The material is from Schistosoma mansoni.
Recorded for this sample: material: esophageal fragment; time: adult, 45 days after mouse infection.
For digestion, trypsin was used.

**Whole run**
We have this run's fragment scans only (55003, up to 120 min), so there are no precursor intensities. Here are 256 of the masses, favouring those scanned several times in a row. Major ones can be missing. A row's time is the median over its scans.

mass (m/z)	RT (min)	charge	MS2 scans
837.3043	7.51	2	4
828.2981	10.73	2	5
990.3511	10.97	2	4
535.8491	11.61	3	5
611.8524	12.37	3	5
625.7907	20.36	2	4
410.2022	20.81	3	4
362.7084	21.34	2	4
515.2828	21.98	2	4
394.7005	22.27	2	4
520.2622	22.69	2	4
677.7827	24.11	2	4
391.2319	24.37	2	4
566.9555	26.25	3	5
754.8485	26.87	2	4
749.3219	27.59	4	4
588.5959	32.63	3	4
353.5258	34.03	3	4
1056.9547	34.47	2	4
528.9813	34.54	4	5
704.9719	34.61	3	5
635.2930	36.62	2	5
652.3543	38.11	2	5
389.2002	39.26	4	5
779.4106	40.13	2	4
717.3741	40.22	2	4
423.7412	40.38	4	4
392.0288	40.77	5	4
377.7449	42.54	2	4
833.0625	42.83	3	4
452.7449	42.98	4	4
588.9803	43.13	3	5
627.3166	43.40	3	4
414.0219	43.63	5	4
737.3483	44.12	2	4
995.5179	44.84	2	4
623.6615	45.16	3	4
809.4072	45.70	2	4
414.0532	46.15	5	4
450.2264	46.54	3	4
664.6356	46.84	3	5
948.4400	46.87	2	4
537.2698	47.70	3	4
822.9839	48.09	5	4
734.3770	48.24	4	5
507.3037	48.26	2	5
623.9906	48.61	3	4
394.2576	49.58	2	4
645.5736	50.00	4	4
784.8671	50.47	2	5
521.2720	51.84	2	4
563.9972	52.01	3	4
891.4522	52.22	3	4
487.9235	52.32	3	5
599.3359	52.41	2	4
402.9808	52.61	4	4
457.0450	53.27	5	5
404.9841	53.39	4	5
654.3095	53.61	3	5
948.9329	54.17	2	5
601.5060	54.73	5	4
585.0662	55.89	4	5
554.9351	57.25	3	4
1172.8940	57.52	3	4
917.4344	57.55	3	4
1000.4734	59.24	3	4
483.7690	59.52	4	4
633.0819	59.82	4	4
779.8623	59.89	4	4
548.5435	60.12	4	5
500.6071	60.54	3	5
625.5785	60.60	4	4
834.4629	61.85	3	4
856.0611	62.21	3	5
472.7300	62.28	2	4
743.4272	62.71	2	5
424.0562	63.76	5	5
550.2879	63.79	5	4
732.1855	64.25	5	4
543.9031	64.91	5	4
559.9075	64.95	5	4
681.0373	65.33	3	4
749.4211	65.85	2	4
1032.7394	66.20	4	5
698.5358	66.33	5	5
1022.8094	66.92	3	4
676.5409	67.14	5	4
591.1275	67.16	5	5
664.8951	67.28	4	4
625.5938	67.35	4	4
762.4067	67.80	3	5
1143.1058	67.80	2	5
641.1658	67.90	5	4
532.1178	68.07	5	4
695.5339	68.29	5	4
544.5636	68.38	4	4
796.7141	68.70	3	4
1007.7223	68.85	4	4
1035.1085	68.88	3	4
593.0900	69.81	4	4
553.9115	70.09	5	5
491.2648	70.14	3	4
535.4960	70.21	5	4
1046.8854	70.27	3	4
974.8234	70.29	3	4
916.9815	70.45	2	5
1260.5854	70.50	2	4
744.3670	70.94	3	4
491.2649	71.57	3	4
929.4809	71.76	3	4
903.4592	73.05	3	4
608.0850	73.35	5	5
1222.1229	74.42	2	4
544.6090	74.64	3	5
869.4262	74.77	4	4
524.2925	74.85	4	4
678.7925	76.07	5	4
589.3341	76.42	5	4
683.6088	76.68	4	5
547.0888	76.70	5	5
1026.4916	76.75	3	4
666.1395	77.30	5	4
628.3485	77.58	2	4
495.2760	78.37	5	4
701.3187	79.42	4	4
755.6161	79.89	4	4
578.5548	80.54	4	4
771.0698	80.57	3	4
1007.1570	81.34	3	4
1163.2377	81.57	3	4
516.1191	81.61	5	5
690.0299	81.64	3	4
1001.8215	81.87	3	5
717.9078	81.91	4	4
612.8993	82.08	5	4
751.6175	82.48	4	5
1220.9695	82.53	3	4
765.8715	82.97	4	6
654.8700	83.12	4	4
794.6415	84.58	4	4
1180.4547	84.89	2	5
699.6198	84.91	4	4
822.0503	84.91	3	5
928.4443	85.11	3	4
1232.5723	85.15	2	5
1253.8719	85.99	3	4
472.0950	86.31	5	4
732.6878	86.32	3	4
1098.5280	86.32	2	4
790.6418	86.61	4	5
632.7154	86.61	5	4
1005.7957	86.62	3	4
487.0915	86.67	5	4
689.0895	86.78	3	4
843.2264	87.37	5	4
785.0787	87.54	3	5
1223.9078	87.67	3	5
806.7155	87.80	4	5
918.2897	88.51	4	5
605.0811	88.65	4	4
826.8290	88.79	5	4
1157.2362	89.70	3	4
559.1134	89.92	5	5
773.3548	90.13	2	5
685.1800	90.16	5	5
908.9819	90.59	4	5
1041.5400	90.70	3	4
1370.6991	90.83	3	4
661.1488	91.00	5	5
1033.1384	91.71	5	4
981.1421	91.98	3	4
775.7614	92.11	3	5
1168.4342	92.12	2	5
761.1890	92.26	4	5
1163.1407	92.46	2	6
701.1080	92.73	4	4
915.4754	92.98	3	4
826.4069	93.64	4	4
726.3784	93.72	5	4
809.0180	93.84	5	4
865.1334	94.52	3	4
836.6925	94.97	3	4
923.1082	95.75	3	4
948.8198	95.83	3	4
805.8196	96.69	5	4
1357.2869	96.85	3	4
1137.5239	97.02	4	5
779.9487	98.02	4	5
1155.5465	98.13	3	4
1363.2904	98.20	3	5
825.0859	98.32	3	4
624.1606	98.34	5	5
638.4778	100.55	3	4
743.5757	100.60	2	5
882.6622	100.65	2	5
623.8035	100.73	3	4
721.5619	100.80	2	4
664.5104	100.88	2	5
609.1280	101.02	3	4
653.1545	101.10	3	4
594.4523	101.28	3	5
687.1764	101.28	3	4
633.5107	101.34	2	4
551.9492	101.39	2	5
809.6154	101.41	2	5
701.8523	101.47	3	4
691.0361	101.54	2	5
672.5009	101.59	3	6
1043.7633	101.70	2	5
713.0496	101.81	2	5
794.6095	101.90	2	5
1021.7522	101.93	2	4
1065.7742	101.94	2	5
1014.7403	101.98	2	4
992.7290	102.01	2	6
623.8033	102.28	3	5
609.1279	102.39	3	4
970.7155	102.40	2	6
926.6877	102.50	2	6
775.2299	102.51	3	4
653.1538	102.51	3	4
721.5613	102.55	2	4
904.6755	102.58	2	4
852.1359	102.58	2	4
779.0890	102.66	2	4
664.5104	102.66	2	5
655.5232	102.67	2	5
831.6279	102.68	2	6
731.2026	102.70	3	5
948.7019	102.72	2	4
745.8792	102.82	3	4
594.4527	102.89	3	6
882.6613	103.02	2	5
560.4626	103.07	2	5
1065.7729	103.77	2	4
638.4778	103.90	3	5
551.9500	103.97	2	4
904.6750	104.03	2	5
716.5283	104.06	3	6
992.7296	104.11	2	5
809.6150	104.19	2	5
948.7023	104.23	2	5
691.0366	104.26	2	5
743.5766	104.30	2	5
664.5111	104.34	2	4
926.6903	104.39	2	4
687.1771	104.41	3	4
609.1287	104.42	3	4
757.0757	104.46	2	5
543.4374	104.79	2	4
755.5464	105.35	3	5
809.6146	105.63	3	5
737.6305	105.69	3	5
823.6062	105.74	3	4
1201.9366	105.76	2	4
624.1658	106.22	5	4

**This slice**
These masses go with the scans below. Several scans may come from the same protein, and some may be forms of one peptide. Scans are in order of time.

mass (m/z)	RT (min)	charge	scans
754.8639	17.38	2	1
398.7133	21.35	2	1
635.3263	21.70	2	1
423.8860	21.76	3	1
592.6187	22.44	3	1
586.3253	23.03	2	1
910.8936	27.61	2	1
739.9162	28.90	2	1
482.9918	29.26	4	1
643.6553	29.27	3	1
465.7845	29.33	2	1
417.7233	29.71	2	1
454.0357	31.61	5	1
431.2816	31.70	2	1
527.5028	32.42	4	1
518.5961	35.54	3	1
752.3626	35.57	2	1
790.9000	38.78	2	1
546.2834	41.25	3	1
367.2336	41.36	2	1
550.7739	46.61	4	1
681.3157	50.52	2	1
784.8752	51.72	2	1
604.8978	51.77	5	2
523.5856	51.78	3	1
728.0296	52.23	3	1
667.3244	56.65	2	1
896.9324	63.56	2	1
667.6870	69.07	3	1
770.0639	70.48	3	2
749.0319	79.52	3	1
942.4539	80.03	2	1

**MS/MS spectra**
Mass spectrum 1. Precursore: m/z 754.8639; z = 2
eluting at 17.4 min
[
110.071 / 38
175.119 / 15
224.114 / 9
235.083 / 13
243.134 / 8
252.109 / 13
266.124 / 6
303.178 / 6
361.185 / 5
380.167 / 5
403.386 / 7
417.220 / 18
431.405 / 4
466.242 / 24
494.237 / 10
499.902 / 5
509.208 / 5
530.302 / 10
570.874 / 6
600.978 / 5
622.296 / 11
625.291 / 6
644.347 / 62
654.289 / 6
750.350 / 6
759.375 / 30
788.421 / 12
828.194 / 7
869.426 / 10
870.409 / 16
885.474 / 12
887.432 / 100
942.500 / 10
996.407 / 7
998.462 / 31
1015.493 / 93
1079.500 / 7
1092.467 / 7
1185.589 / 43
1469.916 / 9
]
Leading candidate: IENHQQDNLNQR
Match probability: 99%
From: Calcium-transporting ATPase (A0A5K4FAG2)
Assigned peaks: 110.071 = imm. H | 175.119 = y1+ | 224.114 = internal NH-CO | 243.134 = b2+ | 252.109 = internal NH | 266.124 = internal HQ | 303.178 = y2+ | 380.167 = internal NHQ | 417.220 = y3+ | 466.242 = a4+ | 494.237 = b4+ | 509.208 = internal ENHQ | 530.302 = y4+ | 622.296 = b5+ | 625.291 = y10-NH3++ | 644.347 = y5+ | 750.350 = b6+ | 759.375 = y6+ | 869.426 = y7-H2O+ | 870.409 = y7-NH3+ | 887.432 = y7+ | 998.462 = y8-NH3+ | 1015.493 = y8+

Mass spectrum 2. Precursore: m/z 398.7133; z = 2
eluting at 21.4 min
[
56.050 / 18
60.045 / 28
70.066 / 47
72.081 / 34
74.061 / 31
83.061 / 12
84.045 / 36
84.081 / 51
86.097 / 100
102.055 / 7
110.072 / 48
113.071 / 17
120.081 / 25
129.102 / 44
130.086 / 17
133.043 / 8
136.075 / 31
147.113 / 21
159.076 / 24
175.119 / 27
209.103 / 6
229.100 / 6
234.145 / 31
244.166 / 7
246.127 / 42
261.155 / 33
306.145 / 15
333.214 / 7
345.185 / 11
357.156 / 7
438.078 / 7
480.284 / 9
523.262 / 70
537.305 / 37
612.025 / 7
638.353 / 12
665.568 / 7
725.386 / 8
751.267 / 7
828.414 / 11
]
Leading candidate: ASTGFVSK
Match probability: 99%
From: Calcium-transporting ATPase (A0A5K4FAG2)
Assigned peaks: 60.045 = imm. S | 72.081 = imm. V | 74.061 = imm. T | 84.081 = imm. K-NH3 | 120.081 = imm. F | 129.102 = y1-H2O+ | 130.086 = y1-NH3+ | 147.113 = y1+ | 159.076 = b2+ | 234.145 = y2+ | 306.145 = internal TGF | 333.214 = y3+ | 480.284 = y4+ | 537.305 = y5+ | 638.353 = y6+ | 725.386 = y7+

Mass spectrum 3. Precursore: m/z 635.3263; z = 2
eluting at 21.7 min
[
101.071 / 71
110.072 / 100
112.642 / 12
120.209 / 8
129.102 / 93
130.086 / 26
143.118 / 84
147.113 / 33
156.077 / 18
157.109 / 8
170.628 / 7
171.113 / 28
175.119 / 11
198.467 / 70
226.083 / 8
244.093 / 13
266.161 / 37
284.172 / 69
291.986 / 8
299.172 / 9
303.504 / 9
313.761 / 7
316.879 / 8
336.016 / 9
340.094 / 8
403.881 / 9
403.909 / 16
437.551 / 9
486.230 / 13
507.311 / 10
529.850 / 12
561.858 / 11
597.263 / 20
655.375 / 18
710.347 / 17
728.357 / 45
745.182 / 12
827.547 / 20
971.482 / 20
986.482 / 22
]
Leading candidate: GLQDKIESDHK
Match probability: 99%
From: Calcium-transporting ATPase (A0A5K4FAG2)
Assigned peaks: 101.071 = imm. Q | 110.072 = imm. H | 129.102 = y1-H2O+ | 130.086 = y1-NH3+ | 143.118 = a2+ | 147.113 = y1+ | 171.113 = b2+ | 244.093 = internal QD | 266.161 = y2-H2O+ | 284.172 = y2+ | 299.172 = b3+ | 486.230 = y4+ | 597.263 = y5-H2O+ | 655.375 = b6+ | 710.347 = y6-H2O+ | 728.357 = y6+ | 971.482 = y8+ | 986.482 = b9+

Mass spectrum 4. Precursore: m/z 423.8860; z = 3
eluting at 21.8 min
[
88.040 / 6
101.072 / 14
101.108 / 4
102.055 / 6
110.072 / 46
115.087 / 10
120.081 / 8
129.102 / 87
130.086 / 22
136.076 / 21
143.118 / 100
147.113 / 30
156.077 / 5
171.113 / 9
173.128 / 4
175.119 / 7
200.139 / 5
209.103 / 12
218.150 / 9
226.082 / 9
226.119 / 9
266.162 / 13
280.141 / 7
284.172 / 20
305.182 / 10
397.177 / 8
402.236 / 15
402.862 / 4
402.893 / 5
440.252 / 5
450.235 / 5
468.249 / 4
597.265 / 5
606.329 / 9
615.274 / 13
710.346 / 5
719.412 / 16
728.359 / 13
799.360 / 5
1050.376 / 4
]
The same neutral mass as scan 3, at another charge and at about the same time. Shared peaks include that scan's b2+, y1+, y2+ and y6+.
Leading candidate: GLQDKIESDHK
Match probability: 99%
From: Calcium-transporting ATPase (A0A5K4FAG2)
Assigned peaks: 88.040 = imm. D | 101.072 = imm. Q | 101.108 = imm. K | 102.055 = imm. E | 110.072 = imm. H | 129.102 = y1-H2O+ | 130.086 = y1-NH3+ | 143.118 = a2+ | 147.113 = y1+ | 171.113 = b2+ | 266.162 = y2-H2O+ | 284.172 = y2+ | 597.265 = y5-H2O+ | 615.274 = y5+ | 710.346 = y6-H2O+ | 728.359 = y6+

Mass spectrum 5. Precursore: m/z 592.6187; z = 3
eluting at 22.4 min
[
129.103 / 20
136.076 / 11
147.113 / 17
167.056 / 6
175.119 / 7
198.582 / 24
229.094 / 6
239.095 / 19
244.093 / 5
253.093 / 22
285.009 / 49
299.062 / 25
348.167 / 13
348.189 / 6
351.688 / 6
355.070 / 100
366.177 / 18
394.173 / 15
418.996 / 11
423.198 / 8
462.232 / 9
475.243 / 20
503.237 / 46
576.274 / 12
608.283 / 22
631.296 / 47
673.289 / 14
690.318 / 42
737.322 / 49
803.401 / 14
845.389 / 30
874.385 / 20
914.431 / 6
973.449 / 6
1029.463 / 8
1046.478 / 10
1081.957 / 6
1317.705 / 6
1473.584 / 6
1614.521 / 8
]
Leading candidate: HDLHQVDQINNNNSK
Match probability: 99%
From: Rab GTPase domain-containing protein (A0A3Q0KDD7)
Assigned peaks: 129.103 = y1-H2O+ | 147.113 = y1+ | 229.094 = internal NN | 244.093 = internal DQ | 253.093 = b2+ | 348.167 = b3-H2O+ | 348.189 = y3+ | 366.177 = b3+ | 423.198 = b7++ | 462.232 = y4+ | 475.243 = a4+ | 503.237 = b4+ | 576.274 = y5+ | 631.296 = b5+ | 673.289 = y6-NH3+ | 690.318 = y6+ | 803.401 = y7+ | 845.389 = b7+ | 914.431 = y8-NH3+ | 973.449 = b8+ | 1029.463 = y9-NH3+ | 1046.478 = y9+

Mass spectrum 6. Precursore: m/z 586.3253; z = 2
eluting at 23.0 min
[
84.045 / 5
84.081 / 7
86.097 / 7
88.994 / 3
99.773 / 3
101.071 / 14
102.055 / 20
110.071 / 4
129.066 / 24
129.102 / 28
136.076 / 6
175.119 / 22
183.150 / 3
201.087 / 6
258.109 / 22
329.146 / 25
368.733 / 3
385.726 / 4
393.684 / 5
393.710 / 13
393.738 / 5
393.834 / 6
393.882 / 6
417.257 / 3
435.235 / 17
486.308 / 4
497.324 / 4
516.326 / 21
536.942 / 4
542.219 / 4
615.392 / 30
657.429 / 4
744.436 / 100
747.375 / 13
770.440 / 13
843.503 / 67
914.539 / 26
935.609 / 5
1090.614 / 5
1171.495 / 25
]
Leading candidate: GAEAVEVVNKR
Match probability: 99%
From: Calcium-transporting ATPase (A0A5K4FAG2)
Assigned peaks: 84.045 = imm. E-H2O | 84.081 = imm. K-NH3 | 101.071 = a2+ | 102.055 = imm. E | 129.066 = b2+ | 175.119 = y1+ | 201.087 = internal AE | 258.109 = b3+ | 329.146 = b4+ | 417.257 = y3+ | 516.326 = y4+ | 615.392 = y5+ | 744.436 = y6+ | 843.503 = y7+ | 914.539 = y8+

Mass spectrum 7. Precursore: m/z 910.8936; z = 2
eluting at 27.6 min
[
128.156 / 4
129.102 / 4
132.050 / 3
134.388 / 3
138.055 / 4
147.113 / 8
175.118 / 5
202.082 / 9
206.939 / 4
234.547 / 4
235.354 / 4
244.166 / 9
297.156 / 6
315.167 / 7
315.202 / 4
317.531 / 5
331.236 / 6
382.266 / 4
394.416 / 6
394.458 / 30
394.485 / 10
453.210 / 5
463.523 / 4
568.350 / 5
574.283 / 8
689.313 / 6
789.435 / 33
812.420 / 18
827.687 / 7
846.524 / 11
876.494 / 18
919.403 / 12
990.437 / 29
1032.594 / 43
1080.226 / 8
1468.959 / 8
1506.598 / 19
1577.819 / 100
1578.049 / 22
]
Leading candidate: NSLGSGDAEATEDGSDAPK
Match probability: 99%
From: Calcium-transporting ATPase (A0A5K4FAG2)
Assigned peaks: 129.102 = y1-H2O+ | 147.113 = y1+ | 202.082 = b2+ | 244.166 = y2+ | 297.156 = b3-H2O+ | 315.167 = b3+ | 315.202 = y3+ | 574.283 = y6+ | 689.313 = y7+ | 919.403 = y9+ | 990.437 = y10+

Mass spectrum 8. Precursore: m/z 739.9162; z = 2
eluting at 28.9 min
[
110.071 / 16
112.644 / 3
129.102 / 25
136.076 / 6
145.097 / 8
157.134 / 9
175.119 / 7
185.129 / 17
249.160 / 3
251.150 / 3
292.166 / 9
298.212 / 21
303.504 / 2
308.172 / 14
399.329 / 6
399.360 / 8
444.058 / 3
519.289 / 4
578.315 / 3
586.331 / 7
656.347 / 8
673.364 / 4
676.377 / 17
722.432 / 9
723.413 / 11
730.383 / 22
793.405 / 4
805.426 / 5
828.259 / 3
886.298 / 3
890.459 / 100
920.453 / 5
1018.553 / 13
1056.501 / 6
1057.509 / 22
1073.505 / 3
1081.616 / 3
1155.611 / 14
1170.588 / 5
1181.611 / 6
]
Leading candidate: AILYKPHHIGSSR
Match probability: 99%
From: Putative heterogeneous nuclear ribonucleoprotein (A0A3Q0KG14)
Assigned peaks: 110.071 = imm. H | 136.076 = imm. Y | 157.134 = a2+ | 175.119 = y1+ | 185.129 = b2+ | 251.150 = internal HI | 292.166 = internal YK | 298.212 = b3+ | 308.172 = internal HIG | 519.289 = y5+ | 656.347 = y6+ | 793.405 = y7+ | 890.459 = y8+ | 1018.553 = y9+ | 1181.611 = y10+

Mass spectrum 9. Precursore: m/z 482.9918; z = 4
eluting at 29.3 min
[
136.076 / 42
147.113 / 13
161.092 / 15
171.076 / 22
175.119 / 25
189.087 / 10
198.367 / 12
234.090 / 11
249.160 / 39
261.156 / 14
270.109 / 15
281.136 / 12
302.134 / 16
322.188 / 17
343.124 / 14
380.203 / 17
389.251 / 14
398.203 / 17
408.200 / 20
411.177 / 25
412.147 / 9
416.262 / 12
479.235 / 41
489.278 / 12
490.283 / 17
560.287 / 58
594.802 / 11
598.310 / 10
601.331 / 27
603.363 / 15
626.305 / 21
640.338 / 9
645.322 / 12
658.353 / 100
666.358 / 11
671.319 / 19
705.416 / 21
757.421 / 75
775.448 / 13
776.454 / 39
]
Leading candidate: GGGHVAFSGTSDVVGPDKNK
Match probability: 90%
From: Calcium-transporting ATPase (A0A5K4FAG2)
Assigned peaks: 147.113 = y1+ | 261.156 = y2+ | 270.109 = internal GPD | 302.134 = internal SDV | 380.203 = a5+ | 389.251 = y3+ | 398.203 = internal GPDK | 408.200 = b5+ | 479.235 = b6+ | 598.310 = a7+ | 601.331 = y5+ | 626.305 = b7+ | 640.338 = y6-H2O+ | 658.353 = y6+ | 757.421 = y7+

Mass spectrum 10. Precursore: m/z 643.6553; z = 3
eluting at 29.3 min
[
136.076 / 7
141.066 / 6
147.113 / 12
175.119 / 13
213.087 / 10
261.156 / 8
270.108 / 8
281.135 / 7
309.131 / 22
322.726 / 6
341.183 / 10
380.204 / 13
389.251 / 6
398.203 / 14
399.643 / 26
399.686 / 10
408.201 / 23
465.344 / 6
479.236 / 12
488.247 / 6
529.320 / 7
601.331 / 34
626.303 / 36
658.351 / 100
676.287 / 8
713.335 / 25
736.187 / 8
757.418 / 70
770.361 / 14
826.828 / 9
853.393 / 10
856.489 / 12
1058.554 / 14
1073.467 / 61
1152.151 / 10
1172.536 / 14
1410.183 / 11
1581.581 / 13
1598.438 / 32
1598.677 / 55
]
The same neutral mass as scan 9, at another charge and at about the same time. Shared peaks include that scan's b6+, b7+, y1+, y2+, y3+, y5+, y6+ and y7+.
Leading candidate: GGGHVAFSGTSDVVGPDKNK
Match probability: 99%
From: Calcium-transporting ATPase (A0A5K4FAG2)
Assigned peaks: 147.113 = y1+ | 213.087 = internal PD | 261.156 = y2+ | 270.108 = internal GPD | 281.135 = a4+ | 309.131 = b4+ | 341.183 = internal PDK | 380.204 = a5+ | 389.251 = y3+ | 398.203 = internal GPDK | 408.201 = b5+ | 479.236 = b6+ | 601.331 = y5+ | 626.303 = b7+ | 658.351 = y6+ | 713.335 = b8+ | 757.418 = y7+ | 770.361 = b9+ | 853.393 = b10-H2O+ | 856.489 = y8+ | 1058.554 = y10+ | 1073.467 = b12+ | 1172.536 = b13+

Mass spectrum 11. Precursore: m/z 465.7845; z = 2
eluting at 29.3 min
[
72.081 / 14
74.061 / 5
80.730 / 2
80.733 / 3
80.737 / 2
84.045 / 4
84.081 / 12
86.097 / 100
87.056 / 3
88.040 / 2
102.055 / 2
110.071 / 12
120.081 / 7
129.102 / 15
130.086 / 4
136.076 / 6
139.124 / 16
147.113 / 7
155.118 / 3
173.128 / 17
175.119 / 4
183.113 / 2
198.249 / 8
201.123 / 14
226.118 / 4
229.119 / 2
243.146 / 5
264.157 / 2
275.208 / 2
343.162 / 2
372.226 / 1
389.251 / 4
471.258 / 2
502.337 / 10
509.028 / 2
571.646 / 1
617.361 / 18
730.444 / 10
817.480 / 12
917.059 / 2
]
Leading candidate: LSIDINKK
Match probability: 99%
From: Rab GTPase domain-containing protein (A0A3Q0KDD7)
Assigned peaks: 84.081 = imm. K-NH3 | 86.097 = imm. L/I | 87.056 = imm. N | 88.040 = imm. D | 129.102 = y1-H2O+ | 130.086 = y1-NH3+ | 147.113 = y1+ | 173.128 = a2+ | 183.113 = b2-H2O+ | 201.123 = b2+ | 229.119 = internal ID | 243.146 = internal NK | 275.208 = y2+ | 343.162 = internal DIN | 372.226 = y3-NH3+ | 389.251 = y3+ | 471.258 = internal DINK | 502.337 = y4+ | 617.361 = y5+ | 730.444 = y6+ | 817.480 = y7+

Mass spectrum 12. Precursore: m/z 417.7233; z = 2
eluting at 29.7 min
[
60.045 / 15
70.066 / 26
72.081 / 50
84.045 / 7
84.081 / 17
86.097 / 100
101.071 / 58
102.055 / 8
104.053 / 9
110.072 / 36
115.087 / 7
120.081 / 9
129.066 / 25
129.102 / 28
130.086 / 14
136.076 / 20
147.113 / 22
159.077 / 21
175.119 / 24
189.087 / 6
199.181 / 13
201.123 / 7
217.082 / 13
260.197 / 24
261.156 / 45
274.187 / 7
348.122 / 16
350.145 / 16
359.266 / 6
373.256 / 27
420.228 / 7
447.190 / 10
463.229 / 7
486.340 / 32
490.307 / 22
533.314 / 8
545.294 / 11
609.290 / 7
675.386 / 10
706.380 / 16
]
Leading candidate: GASEMVLK
Match probability: 99%
From: Calcium-transporting ATPase (A0A5K4FAG2)
Assigned peaks: 60.045 = imm. S | 72.081 = imm. V | 84.045 = imm. E-H2O | 84.081 = imm. K-NH3 | 86.097 = imm. L/I | 101.071 = a2+ | 102.055 = imm. E | 104.053 = imm. M | 129.066 = b2+ | 129.102 = y1-H2O+ | 130.086 = y1-NH3+ | 147.113 = y1+ | 159.077 = internal AS | 189.087 = internal SE-CO | 217.082 = internal SE | 260.197 = y2+ | 348.122 = internal SEM | 359.266 = y3+ | 447.190 = internal SEMV | 490.307 = y4+ | 706.380 = y6+

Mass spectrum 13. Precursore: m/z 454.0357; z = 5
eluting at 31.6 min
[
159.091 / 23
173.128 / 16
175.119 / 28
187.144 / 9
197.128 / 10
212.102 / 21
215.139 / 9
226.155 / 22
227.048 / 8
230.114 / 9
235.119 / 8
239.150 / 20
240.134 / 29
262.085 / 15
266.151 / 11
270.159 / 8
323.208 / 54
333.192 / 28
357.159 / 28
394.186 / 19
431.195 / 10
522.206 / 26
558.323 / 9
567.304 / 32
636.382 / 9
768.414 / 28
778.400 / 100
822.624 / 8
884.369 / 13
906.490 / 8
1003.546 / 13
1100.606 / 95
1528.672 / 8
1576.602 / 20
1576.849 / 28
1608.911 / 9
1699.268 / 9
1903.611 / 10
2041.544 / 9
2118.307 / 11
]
Leading candidate: ITC(cam)M(ox)LSSTQKPPKPNPHWK
Match probability: 90%
From: Rab GTPase domain-containing protein (A0A3Q0KDD7)
Assigned peaks: 159.091 = imm. W | 187.144 = a2+ | 197.128 = b2-H2O+ | 212.102 = internal PN | 215.139 = b2+ | 226.155 = internal KP | 230.114 = internal TQ | 235.119 = internal PH | 262.085 = internal TC(cam) | 323.208 = internal KPP | 333.192 = y2+ | 357.159 = b3-H2O+ | 522.206 = b4+ | 567.304 = y4+ | 778.400 = y6+ | 906.490 = y7+ | 1003.546 = y8+ | 1100.606 = y9+

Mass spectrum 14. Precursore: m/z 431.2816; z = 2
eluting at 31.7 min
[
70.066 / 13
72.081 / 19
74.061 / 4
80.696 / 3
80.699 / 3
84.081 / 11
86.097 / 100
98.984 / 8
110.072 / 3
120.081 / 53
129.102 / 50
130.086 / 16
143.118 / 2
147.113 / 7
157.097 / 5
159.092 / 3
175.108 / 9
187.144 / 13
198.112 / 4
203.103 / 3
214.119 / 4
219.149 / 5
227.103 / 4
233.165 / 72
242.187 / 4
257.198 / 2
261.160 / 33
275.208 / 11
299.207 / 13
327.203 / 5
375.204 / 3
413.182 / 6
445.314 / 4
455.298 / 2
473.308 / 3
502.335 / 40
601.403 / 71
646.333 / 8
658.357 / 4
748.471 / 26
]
Leading candidate: LFVGGLKK
Match probability: 95%
From: Putative heterogeneous nuclear ribonucleoprotein (A0A3Q0KG14)
Assigned peaks: 72.081 = imm. V | 84.081 = imm. K-NH3 | 86.097 = imm. L/I | 120.081 = imm. F | 129.102 = y1-H2O+ | 130.086 = y1-NH3+ | 147.113 = y1+ | 157.097 = internal VG | 214.119 = internal VGG | 233.165 = a2+ | 242.187 = internal LK | 257.198 = y2-H2O+ | 261.160 = b2+ | 275.208 = y2+ | 299.207 = internal GLK | 327.203 = internal VGGL | 445.314 = y4+ | 502.335 = y5+ | 601.403 = y6+ | 748.471 = y7+

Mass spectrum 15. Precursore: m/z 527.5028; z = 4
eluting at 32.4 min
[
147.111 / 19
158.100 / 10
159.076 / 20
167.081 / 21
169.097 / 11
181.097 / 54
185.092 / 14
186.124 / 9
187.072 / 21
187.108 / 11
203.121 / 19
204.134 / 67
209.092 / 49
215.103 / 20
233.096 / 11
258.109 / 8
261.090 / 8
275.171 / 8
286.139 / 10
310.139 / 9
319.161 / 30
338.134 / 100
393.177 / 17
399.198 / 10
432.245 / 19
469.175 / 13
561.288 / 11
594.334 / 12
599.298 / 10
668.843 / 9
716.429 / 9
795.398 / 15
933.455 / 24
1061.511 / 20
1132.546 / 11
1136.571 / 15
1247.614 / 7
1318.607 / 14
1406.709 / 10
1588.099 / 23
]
Leading candidate: EPEMVDAAQANRPHEIDGK
Match probability: 90%
From: Putative heterogeneous nuclear ribonucleoprotein (A0A3Q0KG14)
Assigned peaks: 147.111 = y1+ | 159.076 = internal DA-CO | 186.124 = y2-H2O+ | 187.072 = internal DA | 187.108 = y2-NH3+ | 204.134 = y2+ | 209.092 = b2-H2O+ | 215.103 = internal VD | 233.096 = internal EM-CO | 258.109 = internal DAA | 261.090 = internal EM | 286.139 = internal VDA | 319.161 = y3+ | 338.134 = b3-H2O+ | 432.245 = y4+ | 469.175 = b4-H2O+ | 561.288 = y5+ | 795.398 = y7+ | 1136.571 = y10+ | 1247.614 = y11-NH3+ | 1406.709 = y13+

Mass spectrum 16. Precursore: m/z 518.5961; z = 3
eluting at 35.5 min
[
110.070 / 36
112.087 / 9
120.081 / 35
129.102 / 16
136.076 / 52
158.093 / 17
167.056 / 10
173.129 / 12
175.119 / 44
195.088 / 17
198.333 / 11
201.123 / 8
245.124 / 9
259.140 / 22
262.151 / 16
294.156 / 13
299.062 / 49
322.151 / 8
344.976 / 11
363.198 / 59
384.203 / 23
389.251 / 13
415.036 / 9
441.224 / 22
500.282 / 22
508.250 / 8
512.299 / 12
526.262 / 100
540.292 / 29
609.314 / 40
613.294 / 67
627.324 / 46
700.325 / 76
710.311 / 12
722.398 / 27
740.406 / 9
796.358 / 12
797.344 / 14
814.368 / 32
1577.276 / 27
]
Leading candidate: FVHGVSINSSYTSR
Match probability: 99%
From: Calcium-transporting ATPase (A0A5K4FAG2)
Assigned peaks: 110.070 = imm. H | 112.087 = imm. R-NH3 | 120.081 = imm. F | 136.076 = imm. Y | 158.093 = y1-NH3+ | 173.129 = internal SI-CO | 175.119 = y1+ | 195.088 = internal HG | 201.123 = internal SI | 245.124 = y2-NH3+ | 262.151 = y2+ | 294.156 = internal VHG | 363.198 = y3+ | 384.203 = b3+ | 441.224 = b4+ | 508.250 = y4-H2O+ | 512.299 = a5+ | 526.262 = y4+ | 540.292 = b5+ | 609.314 = b6-H2O+ | 613.294 = y5+ | 627.324 = b6+ | 700.325 = y6+ | 722.398 = b7-H2O+ | 740.406 = b7+ | 796.358 = y7-H2O+ | 797.344 = y7-NH3+ | 814.368 = y7+

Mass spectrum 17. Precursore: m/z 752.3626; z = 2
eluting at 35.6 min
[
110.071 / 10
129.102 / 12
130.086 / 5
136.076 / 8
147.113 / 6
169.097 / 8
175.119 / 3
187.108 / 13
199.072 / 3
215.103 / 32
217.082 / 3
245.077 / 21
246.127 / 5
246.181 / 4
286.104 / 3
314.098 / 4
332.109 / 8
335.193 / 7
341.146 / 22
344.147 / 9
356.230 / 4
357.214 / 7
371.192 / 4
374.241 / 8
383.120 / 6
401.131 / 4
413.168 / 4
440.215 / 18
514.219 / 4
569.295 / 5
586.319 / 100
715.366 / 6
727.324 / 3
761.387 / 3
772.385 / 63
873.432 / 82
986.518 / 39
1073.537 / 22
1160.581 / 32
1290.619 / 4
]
Leading candidate: VDESSLTGEPDQVK
Match probability: 99%
From: Calcium-transporting ATPase (A0A5K4FAG2)
Assigned peaks: 129.102 = y1-H2O+ | 130.086 = y1-NH3+ | 147.113 = y1+ | 187.108 = a2+ | 199.072 = internal ES-H2O | 215.103 = b2+ | 217.082 = internal ES | 245.077 = internal DE | 246.181 = y2+ | 314.098 = internal DES-H2O | 332.109 = internal DES | 341.146 = internal PDQ | 344.147 = b3+ | 356.230 = y3-H2O+ | 357.214 = y3-NH3+ | 374.241 = y3+ | 413.168 = b4-H2O+ | 440.215 = internal PDQV | 569.295 = y5-NH3+ | 586.319 = y5+ | 715.366 = y6+ | 772.385 = y7+ | 873.432 = y8+ | 986.518 = y9+ | 1160.581 = y11+

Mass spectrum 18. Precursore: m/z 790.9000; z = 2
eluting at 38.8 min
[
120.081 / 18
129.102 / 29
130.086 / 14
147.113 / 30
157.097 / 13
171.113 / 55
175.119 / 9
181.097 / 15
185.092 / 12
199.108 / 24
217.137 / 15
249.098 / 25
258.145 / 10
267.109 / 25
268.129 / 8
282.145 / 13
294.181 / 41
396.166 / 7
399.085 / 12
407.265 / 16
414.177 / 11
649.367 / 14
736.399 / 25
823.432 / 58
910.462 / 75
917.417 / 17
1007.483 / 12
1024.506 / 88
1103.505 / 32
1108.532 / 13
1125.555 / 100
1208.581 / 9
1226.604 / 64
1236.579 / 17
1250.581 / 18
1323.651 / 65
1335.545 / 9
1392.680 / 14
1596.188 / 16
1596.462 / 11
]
Leading candidate: LGSPTTNSSSNQLFK
Match probability: 99%
From: Rab GTPase domain-containing protein (A0A3Q0KDD7)
Assigned peaks: 120.081 = imm. F | 129.102 = y1-H2O+ | 130.086 = y1-NH3+ | 147.113 = y1+ | 157.097 = internal SP-CO | 171.113 = b2+ | 181.097 = internal PT-H2O | 185.092 = internal SP | 199.108 = internal PT | 258.145 = b3+ | 294.181 = y2+ | 407.265 = y3+ | 649.367 = y5+ | 736.399 = y6+ | 823.432 = y7+ | 910.462 = y8+ | 1007.483 = y9-NH3+ | 1024.506 = y9+ | 1108.532 = y10-NH3+ | 1125.555 = y10+ | 1208.581 = y11-H2O+ | 1226.604 = y11+ | 1323.651 = y12+ | 1392.680 = y13-H2O+

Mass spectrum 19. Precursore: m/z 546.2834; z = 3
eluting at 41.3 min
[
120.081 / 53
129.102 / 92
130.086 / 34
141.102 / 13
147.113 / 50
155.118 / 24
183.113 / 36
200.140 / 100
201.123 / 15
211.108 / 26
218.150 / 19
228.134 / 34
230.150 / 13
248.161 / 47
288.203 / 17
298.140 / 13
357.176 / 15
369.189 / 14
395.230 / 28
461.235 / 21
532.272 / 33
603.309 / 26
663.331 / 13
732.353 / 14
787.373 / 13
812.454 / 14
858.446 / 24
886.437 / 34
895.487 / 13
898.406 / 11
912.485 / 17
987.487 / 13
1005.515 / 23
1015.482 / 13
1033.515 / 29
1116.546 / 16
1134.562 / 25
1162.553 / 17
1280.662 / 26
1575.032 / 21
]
Leading candidate: NLEPDRPGYTVFTK
Match probability: 90%
From: Calcium-transporting ATPase (A0A5K4FAG2)
Assigned peaks: 120.081 = imm. F | 129.102 = y1-H2O+ | 130.086 = y1-NH3+ | 147.113 = y1+ | 183.113 = internal TV-H2O | 200.140 = a2+ | 201.123 = internal TV | 211.108 = b2-NH3+ | 228.134 = b2+ | 230.150 = y2-H2O+ | 248.161 = y2+ | 357.176 = b3+ | 369.189 = internal PDR | 395.230 = y3+ | 912.485 = y8+ | 1280.662 = y11+

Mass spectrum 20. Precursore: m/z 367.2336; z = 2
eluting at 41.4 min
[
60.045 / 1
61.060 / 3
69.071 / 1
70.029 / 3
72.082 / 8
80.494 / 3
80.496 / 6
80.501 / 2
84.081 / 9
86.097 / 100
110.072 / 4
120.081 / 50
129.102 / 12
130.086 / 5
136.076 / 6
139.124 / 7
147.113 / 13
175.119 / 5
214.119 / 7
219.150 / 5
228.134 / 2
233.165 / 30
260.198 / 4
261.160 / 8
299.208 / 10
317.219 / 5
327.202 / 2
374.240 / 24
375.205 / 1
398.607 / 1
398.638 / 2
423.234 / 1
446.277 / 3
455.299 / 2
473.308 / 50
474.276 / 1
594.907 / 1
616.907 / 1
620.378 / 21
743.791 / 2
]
Against scan 14, this peptide measures about 128.10 Da lighter. Shared peaks include scan 14's b2+ and y1+. Moved by the same mass: that scan's y4+ to 317.219 (y3+ here), y5+ to 374.240 (y4+ here), y6+ to 473.308 (y5+ here), y7+ to 620.378 (y6+ here).
Leading candidate: LFVGGLK
Match probability: 99%
From: Putative heterogeneous nuclear ribonucleoprotein (A0A3Q0KG14)
Assigned peaks: 72.082 = imm. V | 84.081 = imm. K-NH3 | 86.097 = imm. L/I | 120.081 = imm. F | 129.102 = y1-H2O+ | 130.086 = y1-NH3+ | 147.113 = y1+ | 214.119 = internal VGG | 228.134 = internal GGL | 233.165 = a2+ | 260.198 = y2+ | 261.160 = b2+ | 299.208 = y3-H2O+ | 317.219 = y3+ | 327.202 = internal VGGL | 374.240 = y4+ | 446.277 = a5+ | 473.308 = y5+ | 474.276 = b5+ | 620.378 = y6+

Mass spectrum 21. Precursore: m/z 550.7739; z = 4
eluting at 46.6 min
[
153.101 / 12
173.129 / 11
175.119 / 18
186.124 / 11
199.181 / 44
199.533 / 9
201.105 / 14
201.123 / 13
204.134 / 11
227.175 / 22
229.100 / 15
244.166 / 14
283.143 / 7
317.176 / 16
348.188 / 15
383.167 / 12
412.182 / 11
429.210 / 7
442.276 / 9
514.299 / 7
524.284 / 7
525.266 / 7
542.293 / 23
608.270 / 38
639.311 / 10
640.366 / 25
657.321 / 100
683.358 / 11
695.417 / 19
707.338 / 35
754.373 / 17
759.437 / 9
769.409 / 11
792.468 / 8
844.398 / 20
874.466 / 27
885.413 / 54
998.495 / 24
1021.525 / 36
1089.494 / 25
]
Leading candidate: KGENIDPMLLSGTHVMEGSGK
Match probability: 99%
From: Calcium-transporting ATPase (A0A5K4FAG2)
Assigned peaks: 173.129 = internal LS-CO | 186.124 = b2+ | 199.181 = internal LL-CO | 201.105 = internal PM-CO | 201.123 = internal LS | 204.134 = y2+ | 227.175 = internal LL | 229.100 = internal PM | 348.188 = y4+ | 383.167 = internal SGTH | 412.182 = b4-NH3+ | 429.210 = b4+ | 514.299 = a5+ | 524.284 = b5-H2O+ | 525.266 = b5-NH3+ | 542.293 = b5+ | 608.270 = y6+ | 639.311 = b6-H2O+ | 657.321 = b6+ | 707.338 = y7+ | 754.373 = b7+ | 844.398 = y8+ | 885.413 = b8+ | 998.495 = b9+ | 1089.494 = y11+

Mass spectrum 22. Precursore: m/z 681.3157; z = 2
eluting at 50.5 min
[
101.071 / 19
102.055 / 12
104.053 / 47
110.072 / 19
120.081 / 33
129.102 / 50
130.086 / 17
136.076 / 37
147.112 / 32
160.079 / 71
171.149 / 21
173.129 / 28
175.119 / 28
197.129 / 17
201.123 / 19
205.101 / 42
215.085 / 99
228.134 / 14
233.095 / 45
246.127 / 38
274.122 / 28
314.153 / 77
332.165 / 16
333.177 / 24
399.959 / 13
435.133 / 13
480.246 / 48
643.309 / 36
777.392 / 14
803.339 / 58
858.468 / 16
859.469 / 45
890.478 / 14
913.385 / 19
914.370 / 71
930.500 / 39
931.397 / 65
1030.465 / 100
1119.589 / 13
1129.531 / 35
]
Leading candidate: MTVVQC(cam)YFGEK
Match probability: 99%
From: Calcium-transporting ATPase (A0A5K4FAG2)
Assigned peaks: 101.071 = imm. Q | 102.055 = imm. E | 104.053 = imm. M | 120.081 = imm. F | 129.102 = y1-H2O+ | 130.086 = y1-NH3+ | 136.076 = imm. Y | 147.112 = y1+ | 173.129 = internal TV-CO | 201.123 = internal TV | 205.101 = a2+ | 215.085 = b2-H2O+ | 228.134 = internal VQ | 233.095 = b2+ | 314.153 = b3-H2O+ | 332.165 = b3+ | 333.177 = y3+ | 480.246 = y4+ | 643.309 = y5+ | 803.339 = y6+ | 913.385 = y7-H2O+ | 914.370 = y7-NH3+ | 931.397 = y7+ | 1030.465 = y8+ | 1129.531 = y9+

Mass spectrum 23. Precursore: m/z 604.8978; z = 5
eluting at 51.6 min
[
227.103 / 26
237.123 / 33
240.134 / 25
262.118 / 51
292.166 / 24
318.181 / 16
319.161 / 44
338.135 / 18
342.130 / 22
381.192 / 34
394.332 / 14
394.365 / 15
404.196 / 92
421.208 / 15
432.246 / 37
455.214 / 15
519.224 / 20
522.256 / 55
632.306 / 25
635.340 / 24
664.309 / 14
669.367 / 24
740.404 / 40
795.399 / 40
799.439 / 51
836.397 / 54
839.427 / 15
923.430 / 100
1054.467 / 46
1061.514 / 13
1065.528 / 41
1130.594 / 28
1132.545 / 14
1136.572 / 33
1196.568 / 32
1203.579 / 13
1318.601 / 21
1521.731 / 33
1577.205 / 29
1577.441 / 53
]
Relative to scan 15, the neutral mass is about 913.47 Da heavier. The peaks in common include scan 15's y3+, y4+, y7+ and y10+.
Leading candidate: GFGFITYKEPEMVDAAQANRPHEIDGK
Match probability: 90%
From: Putative heterogeneous nuclear ribonucleoprotein (A0A3Q0KG14)
Assigned peaks: 262.118 = b3+ | 318.181 = internal GFI | 319.161 = y3+ | 421.208 = internal YKE | 432.246 = y4+ | 522.256 = b9++ | 795.399 = y7+ | 1065.528 = y9+ | 1136.572 = y10+ | 1521.731 = y14+

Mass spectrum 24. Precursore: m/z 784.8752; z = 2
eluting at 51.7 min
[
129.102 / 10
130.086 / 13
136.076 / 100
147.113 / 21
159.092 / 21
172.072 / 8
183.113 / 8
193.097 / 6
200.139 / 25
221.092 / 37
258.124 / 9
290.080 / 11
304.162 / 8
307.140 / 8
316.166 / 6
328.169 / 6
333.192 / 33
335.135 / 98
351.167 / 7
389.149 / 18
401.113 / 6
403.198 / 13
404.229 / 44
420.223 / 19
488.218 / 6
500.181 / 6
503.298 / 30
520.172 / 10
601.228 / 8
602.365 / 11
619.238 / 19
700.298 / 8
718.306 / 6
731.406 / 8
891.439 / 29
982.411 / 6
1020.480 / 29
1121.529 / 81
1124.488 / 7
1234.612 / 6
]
Leading candidate: YGNITEC(cam)EVVAWK
Match probability: 99%
From: Putative heterogeneous nuclear ribonucleoprotein (A0A3Q0KG14)
Assigned peaks: 129.102 = y1-H2O+ | 130.086 = y1-NH3+ | 136.076 = imm. Y | 147.113 = y1+ | 159.092 = imm. W | 172.072 = internal GN | 193.097 = a2+ | 221.092 = b2+ | 258.124 = internal AW | 290.080 = internal EC(cam) | 307.140 = a3+ | 316.166 = y2-NH3+ | 333.192 = y2+ | 335.135 = b3+ | 389.149 = internal C(cam)EV | 404.229 = y3+ | 488.218 = internal C(cam)EVV | 503.298 = y4+ | 520.172 = internal TEC(cam)E | 602.365 = y5+ | 731.406 = y6+ | 891.439 = y7+ | 1020.480 = y8+ | 1121.529 = y9+ | 1234.612 = y10+

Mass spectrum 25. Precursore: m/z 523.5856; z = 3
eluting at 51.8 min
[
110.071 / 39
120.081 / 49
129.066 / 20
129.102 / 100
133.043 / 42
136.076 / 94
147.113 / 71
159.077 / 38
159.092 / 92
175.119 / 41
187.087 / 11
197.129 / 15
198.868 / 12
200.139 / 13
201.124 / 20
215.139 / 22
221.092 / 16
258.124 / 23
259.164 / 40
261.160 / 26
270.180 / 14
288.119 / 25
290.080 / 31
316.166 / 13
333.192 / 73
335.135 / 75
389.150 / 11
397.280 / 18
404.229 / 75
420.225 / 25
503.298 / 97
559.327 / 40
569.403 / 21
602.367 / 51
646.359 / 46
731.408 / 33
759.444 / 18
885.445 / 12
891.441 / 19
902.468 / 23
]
The same neutral mass as scan 24, in a different charge state and at about the same time. Shared peaks include that scan's b3+, y1+, y2+, y3+, y4+, y5+, y6+ and y7+.
Leading candidate: YGNITEC(cam)EVVAWK
Match probability: 99%
From: Putative heterogeneous nuclear ribonucleoprotein (A0A3Q0KG14)
Assigned peaks: 129.102 = y1-H2O+ | 133.043 = imm. C(cam) | 136.076 = imm. Y | 147.113 = y1+ | 159.092 = imm. W | 197.129 = internal IT-H2O | 215.139 = internal IT | 221.092 = b2+ | 258.124 = internal AW | 270.180 = internal VVA | 290.080 = internal EC(cam) | 316.166 = y2-NH3+ | 333.192 = y2+ | 335.135 = b3+ | 389.150 = internal C(cam)EV | 404.229 = y3+ | 503.298 = y4+ | 602.367 = y5+ | 731.408 = y6+ | 891.441 = y7+

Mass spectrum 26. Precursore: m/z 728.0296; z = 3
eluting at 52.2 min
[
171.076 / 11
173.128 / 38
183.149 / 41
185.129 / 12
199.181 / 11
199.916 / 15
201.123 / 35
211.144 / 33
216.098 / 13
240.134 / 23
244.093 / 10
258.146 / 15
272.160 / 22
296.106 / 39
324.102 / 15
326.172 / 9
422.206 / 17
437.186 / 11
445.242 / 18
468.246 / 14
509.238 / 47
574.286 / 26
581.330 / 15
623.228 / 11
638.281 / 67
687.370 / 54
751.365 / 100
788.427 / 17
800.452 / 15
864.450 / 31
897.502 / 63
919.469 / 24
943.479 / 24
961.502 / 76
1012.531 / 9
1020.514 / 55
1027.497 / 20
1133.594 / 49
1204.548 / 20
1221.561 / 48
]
Leading candidate: EKLDITNEYDPLIESM(ox)QK
Match probability: 90%
From: Rab GTPase domain-containing protein (A0A3Q0KDD7)
Assigned peaks: 183.149 = internal PL-CO | 211.144 = internal PL | 216.098 = internal TN | 240.134 = b2-H2O+ | 244.093 = internal NE | 258.146 = b2+ | 326.172 = internal DPL | 422.206 = y3+ | 445.242 = y4-CH4SO+ | 468.246 = b4-H2O+ | 509.238 = y4+ | 574.286 = y5-CH4SO+ | 581.330 = b5-H2O+ | 638.281 = y5+ | 687.370 = y6-CH4SO+ | 751.365 = y6+ | 800.452 = y7-CH4SO+ | 864.450 = y7+ | 897.502 = y8-CH4SO+ | 943.479 = b8+ | 961.502 = y8+ | 1012.531 = y9-CH4SO+ | 1221.561 = b10+

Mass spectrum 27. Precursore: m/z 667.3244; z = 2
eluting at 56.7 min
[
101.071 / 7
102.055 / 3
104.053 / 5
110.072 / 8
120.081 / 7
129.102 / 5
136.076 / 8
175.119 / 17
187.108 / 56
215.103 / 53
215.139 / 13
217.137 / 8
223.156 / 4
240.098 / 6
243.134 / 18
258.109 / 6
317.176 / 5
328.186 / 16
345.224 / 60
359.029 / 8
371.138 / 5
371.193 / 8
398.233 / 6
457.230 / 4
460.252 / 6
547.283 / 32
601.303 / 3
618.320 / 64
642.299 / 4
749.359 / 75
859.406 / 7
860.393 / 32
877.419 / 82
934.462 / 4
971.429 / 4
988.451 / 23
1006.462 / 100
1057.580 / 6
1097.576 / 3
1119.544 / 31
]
Leading candidate: DVIEQMASDGLR
Match probability: 99%
From: Calcium-transporting ATPase (A0A5K4FAG2)
Assigned peaks: 101.071 = imm. Q | 102.055 = imm. E | 104.053 = imm. M | 175.119 = y1+ | 187.108 = a2+ | 215.103 = b2+ | 215.139 = internal IE-CO | 240.098 = internal EQ-H2O | 243.134 = internal IE | 258.109 = internal EQ | 328.186 = b3+ | 345.224 = y3+ | 371.193 = internal IEQ | 457.230 = b4+ | 460.252 = y4+ | 547.283 = y5+ | 618.320 = y6+ | 749.359 = y7+ | 859.406 = y8-H2O+ | 860.393 = y8-NH3+ | 877.419 = y8+ | 988.451 = y9-H2O+ | 1006.462 = y9+ | 1119.544 = y10+

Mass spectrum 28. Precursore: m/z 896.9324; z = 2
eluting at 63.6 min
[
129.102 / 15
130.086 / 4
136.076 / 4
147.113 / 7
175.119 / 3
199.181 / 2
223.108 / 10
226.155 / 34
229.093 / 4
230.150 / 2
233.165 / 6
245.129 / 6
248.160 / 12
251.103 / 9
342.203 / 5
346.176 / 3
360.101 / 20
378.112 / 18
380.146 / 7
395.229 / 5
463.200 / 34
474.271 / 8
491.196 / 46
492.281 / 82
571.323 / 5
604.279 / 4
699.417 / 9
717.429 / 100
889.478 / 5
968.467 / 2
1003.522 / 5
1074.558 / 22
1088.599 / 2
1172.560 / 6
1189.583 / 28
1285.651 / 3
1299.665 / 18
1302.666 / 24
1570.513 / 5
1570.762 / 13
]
Leading candidate: C(pyrocam)SFILDANGDPKPFTK
Match probability: 70%
From: Calcium-transporting ATPase (A0A5K4FAG2), if the peptide is right
Assigned peaks: 129.102 = y1-H2O+ | 130.086 = y1-NH3+ | 147.113 = y1+ | 226.155 = internal PK | 230.150 = y2-H2O+ | 245.129 = internal PF | 248.160 = y2+ | 342.203 = internal ILD | 346.176 = internal PFT | 360.101 = b3-H2O+ | 378.112 = b3+ | 395.229 = y3+ | 463.200 = a4+ | 474.271 = y4-H2O+ | 491.196 = b4+ | 492.281 = y4+ | 571.323 = internal PKPFT | 604.279 = b5+ | 699.417 = y6-H2O+ | 717.429 = y6+ | 889.478 = y8+ | 1003.522 = y9+ | 1074.558 = y10+ | 1172.560 = y11-NH3+ | 1189.583 = y11+ | 1285.651 = y12-NH3+ | 1302.666 = y12+

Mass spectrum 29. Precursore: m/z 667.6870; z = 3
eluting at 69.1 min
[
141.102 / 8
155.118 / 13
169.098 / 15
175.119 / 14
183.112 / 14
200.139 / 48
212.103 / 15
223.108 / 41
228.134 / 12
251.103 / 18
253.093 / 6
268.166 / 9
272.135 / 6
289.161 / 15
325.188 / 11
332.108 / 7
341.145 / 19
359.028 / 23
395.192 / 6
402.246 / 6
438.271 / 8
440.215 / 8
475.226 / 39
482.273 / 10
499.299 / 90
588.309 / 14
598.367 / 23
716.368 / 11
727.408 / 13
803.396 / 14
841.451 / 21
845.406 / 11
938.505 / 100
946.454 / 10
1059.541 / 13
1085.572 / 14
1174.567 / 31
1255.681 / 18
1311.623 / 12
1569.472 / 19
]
Leading candidate: SYIDPAVGLFPNEVPLNR
Match probability: 99%
From: Calcium-transporting ATPase (A0A5K4FAG2)
Assigned peaks: 141.102 = internal PA-CO | 169.098 = internal PA | 175.119 = y1+ | 200.139 = internal LN-CO | 212.103 = internal PN | 223.108 = a2+ | 228.134 = internal LN | 251.103 = b2+ | 268.166 = internal PAV | 272.135 = y2-NH3+ | 289.161 = y2+ | 325.188 = internal PLN | 341.145 = internal PNE | 402.246 = y3+ | 438.271 = internal PAVGL | 440.215 = internal PNEV | 482.273 = y4-NH3+ | 499.299 = y4+ | 598.367 = y5+ | 727.408 = y6+ | 803.396 = b8+ | 841.451 = y7+ | 938.505 = y8+ | 1085.572 = y9+ | 1255.681 = y11+

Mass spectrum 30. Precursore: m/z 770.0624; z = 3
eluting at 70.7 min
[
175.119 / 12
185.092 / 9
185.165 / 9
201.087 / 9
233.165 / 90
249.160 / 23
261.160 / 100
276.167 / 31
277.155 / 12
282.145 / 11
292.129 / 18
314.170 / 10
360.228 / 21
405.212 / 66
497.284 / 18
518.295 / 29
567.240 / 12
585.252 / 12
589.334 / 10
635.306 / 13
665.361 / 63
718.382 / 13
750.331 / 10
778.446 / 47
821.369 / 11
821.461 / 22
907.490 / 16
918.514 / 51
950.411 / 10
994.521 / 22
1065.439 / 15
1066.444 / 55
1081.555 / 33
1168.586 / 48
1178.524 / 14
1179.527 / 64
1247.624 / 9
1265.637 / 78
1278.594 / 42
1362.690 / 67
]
Leading candidate: IYQLAELDPPSSSEIFLETR
Match probability: 99%
From: Rab GTPase domain-containing protein (A0A3Q0KDD7)
Assigned peaks: 175.119 = y1+ | 185.092 = internal PS | 201.087 = internal AE | 249.160 = a2+ | 276.167 = y2+ | 277.155 = b2+ | 282.145 = internal PPS | 292.129 = internal YQ | 314.170 = internal LAE | 405.212 = b3+ | 518.295 = b4+ | 585.252 = internal PPSSSE | 589.334 = b5+ | 665.361 = y5+ | 718.382 = b6+ | 778.446 = y6+ | 907.490 = y7+ | 994.521 = y8+ | 1081.555 = y9+ | 1168.586 = y10+ | 1247.624 = y11-H2O+ | 1265.637 = y11+ | 1362.690 = y12+
Looks chimeric with: LFVLDEADEMLDK, 2+, precursor 769.38. Ions: 261.160 = b2+ | 360.228 = b3+ | 635.306 = y5+ | 750.331 = y6+ | 821.369 = y7+ | 950.411 = y8+ | 1065.439 = y9+ | 1178.524 = y10+

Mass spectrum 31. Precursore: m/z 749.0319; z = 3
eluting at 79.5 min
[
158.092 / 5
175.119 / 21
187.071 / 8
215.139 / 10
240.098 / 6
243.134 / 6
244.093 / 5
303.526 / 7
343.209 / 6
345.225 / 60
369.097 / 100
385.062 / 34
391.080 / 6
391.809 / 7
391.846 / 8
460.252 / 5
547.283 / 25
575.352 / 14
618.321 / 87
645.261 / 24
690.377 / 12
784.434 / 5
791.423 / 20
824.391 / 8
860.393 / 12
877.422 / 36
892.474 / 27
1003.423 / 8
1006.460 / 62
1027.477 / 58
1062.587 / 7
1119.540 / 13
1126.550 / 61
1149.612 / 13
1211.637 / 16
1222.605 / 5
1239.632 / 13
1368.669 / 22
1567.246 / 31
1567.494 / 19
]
Compared with scan 27, this peptide measures about 911.44 Da heavier. Shared peaks include that scan's y1+, y3+, y4+, y5+, y6+, y8+, y9+ and y10+. Moved by the same mass: that scan's b2+ to 1126.550 (b10+ here), b3+ to 1239.632 (b11+ here), b4+ to 1368.669 (b12+ here).
Leading candidate: ADQDNLVRDVIEQMASDGLR
Match probability: 99%
From: Calcium-transporting ATPase (A0A5K4FAG2)
Assigned peaks: 158.092 = y1-NH3+ | 175.119 = y1+ | 187.071 = b2+ | 215.139 = internal IE-CO | 243.134 = internal IE | 244.093 = internal DQ | 345.225 = y3+ | 460.252 = y4+ | 547.283 = y5+ | 618.321 = y6+ | 860.393 = y8-NH3+ | 877.422 = y8+ | 1006.460 = y9+ | 1027.477 = b9+ | 1119.540 = y10+ | 1126.550 = b10+ | 1211.637 = a11+ | 1222.605 = b11-NH3+ | 1239.632 = b11+ | 1368.669 = b12+

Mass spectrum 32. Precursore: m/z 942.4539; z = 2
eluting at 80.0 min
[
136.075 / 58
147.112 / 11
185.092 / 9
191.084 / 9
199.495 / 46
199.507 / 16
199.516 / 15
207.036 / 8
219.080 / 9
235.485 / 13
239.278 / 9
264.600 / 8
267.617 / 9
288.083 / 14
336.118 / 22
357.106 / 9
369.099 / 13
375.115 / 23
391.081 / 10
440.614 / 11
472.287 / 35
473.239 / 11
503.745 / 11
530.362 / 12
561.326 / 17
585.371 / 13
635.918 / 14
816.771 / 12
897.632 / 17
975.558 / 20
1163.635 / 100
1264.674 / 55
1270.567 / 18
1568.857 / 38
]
Leading candidate: not identified

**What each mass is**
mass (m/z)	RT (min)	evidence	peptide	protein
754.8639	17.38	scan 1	IENHQQDNLNQR	Calcium-transporting ATPase (A0A5K4FAG2)
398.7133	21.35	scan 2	ASTGFVSK	Calcium-transporting ATPase (A0A5K4FAG2)
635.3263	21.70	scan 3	GLQDKIESDHK	Calcium-transporting ATPase (A0A5K4FAG2)
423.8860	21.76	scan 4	GLQDKIESDHK	Calcium-transporting ATPase (A0A5K4FAG2)
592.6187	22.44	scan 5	HDLHQVDQINNNNSK	Rab GTPase domain-containing protein (A0A3Q0KDD7)
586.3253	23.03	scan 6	GAEAVEVVNKR	Calcium-transporting ATPase (A0A5K4FAG2)
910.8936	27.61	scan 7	NSLGSGDAEATEDGSDAPK	Calcium-transporting ATPase (A0A5K4FAG2)
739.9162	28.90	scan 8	AILYKPHHIGSSR	Putative heterogeneous nuclear ribonucleoprotein (A0A3Q0KG14)
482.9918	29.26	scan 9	GGGHVAFSGTSDVVGPDKNK	Calcium-transporting ATPase (A0A5K4FAG2)
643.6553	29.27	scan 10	GGGHVAFSGTSDVVGPDKNK	Calcium-transporting ATPase (A0A5K4FAG2)
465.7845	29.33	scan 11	LSIDINKK	Rab GTPase domain-containing protein (A0A3Q0KDD7)
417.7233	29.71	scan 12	GASEMVLK	Calcium-transporting ATPase (A0A5K4FAG2)
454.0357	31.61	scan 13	ITC(cam)M(ox)LSSTQKPPKPNPHWK	Rab GTPase domain-containing protein (A0A3Q0KDD7)
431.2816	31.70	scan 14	LFVGGLKK	Putative heterogeneous nuclear ribonucleoprotein (A0A3Q0KG14)
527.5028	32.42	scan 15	EPEMVDAAQANRPHEIDGK	Putative heterogeneous nuclear ribonucleoprotein (A0A3Q0KG14)
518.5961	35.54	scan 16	FVHGVSINSSYTSR	Calcium-transporting ATPase (A0A5K4FAG2)
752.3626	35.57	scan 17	VDESSLTGEPDQVK	Calcium-transporting ATPase (A0A5K4FAG2)
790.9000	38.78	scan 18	LGSPTTNSSSNQLFK	Rab GTPase domain-containing protein (A0A3Q0KDD7)
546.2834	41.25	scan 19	NLEPDRPGYTVFTK	Calcium-transporting ATPase (A0A5K4FAG2)
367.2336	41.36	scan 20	LFVGGLK	Putative heterogeneous nuclear ribonucleoprotein (A0A3Q0KG14)
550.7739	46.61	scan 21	KGENIDPMLLSGTHVMEGSGK	Calcium-transporting ATPase (A0A5K4FAG2)
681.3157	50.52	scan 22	MTVVQC(cam)YFGEK	Calcium-transporting ATPase (A0A5K4FAG2)
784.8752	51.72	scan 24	YGNITEC(cam)EVVAWK	Putative heterogeneous nuclear ribonucleoprotein (A0A3Q0KG14)
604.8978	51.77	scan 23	GFGFITYKEPEMVDAAQANRPHEIDGK	Putative heterogeneous nuclear ribonucleoprotein (A0A3Q0KG14)
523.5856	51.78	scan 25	YGNITEC(cam)EVVAWK	Putative heterogeneous nuclear ribonucleoprotein (A0A3Q0KG14)
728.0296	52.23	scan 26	EKLDITNEYDPLIESM(ox)QK	Rab GTPase domain-containing protein (A0A3Q0KDD7)
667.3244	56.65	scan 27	DVIEQMASDGLR	Calcium-transporting ATPase (A0A5K4FAG2)
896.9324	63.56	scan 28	C(pyrocam)SFILDANGDPKPFTK (uncertain)	Calcium-transporting ATPase (A0A5K4FAG2), if the peptide is right
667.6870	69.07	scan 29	SYIDPAVGLFPNEVPLNR	Calcium-transporting ATPase (A0A5K4FAG2)
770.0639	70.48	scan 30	IYQLAELDPPSSSEIFLETR	Rab GTPase domain-containing protein (A0A3Q0KDD7)
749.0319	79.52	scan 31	ADQDNLVRDVIEQMASDGLR	Calcium-transporting ATPase (A0A5K4FAG2)
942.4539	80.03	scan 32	no label	-

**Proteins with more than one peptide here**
- Scans 1, 2, 3, 4, 6, 7, 9, 10, 12, 16, 17, 19, 21, 22, 27, 29 and 31: 15 peptides of Calcium-transporting ATPase (A0A5K4FAG2). These scans cover residues 12-22, 145-155, 200-234, 318-337, 345-375, 507-517, 539-552, 616-637, 655-674, 682-699 and 1158-1165 of its 1233 residues. Scan 28 may belong here too.
- Scans 5, 11, 13, 18, 26 and 30: 6 peptides of Rab GTPase domain-containing protein (A0A3Q0KDD7). These scans cover residues 31-49, 121-138, 168-187, 193-207, 209-216 and 273-287 of its 396 residues.
- Scans 8, 14, 15, 20, 23, 24 and 25: 6 peptides of Putative heterogeneous nuclear ribonucleoprotein (A0A3Q0KG14). These scans cover residues 59-85, 110-117, 131-143 and 165-177 of its 315 residues.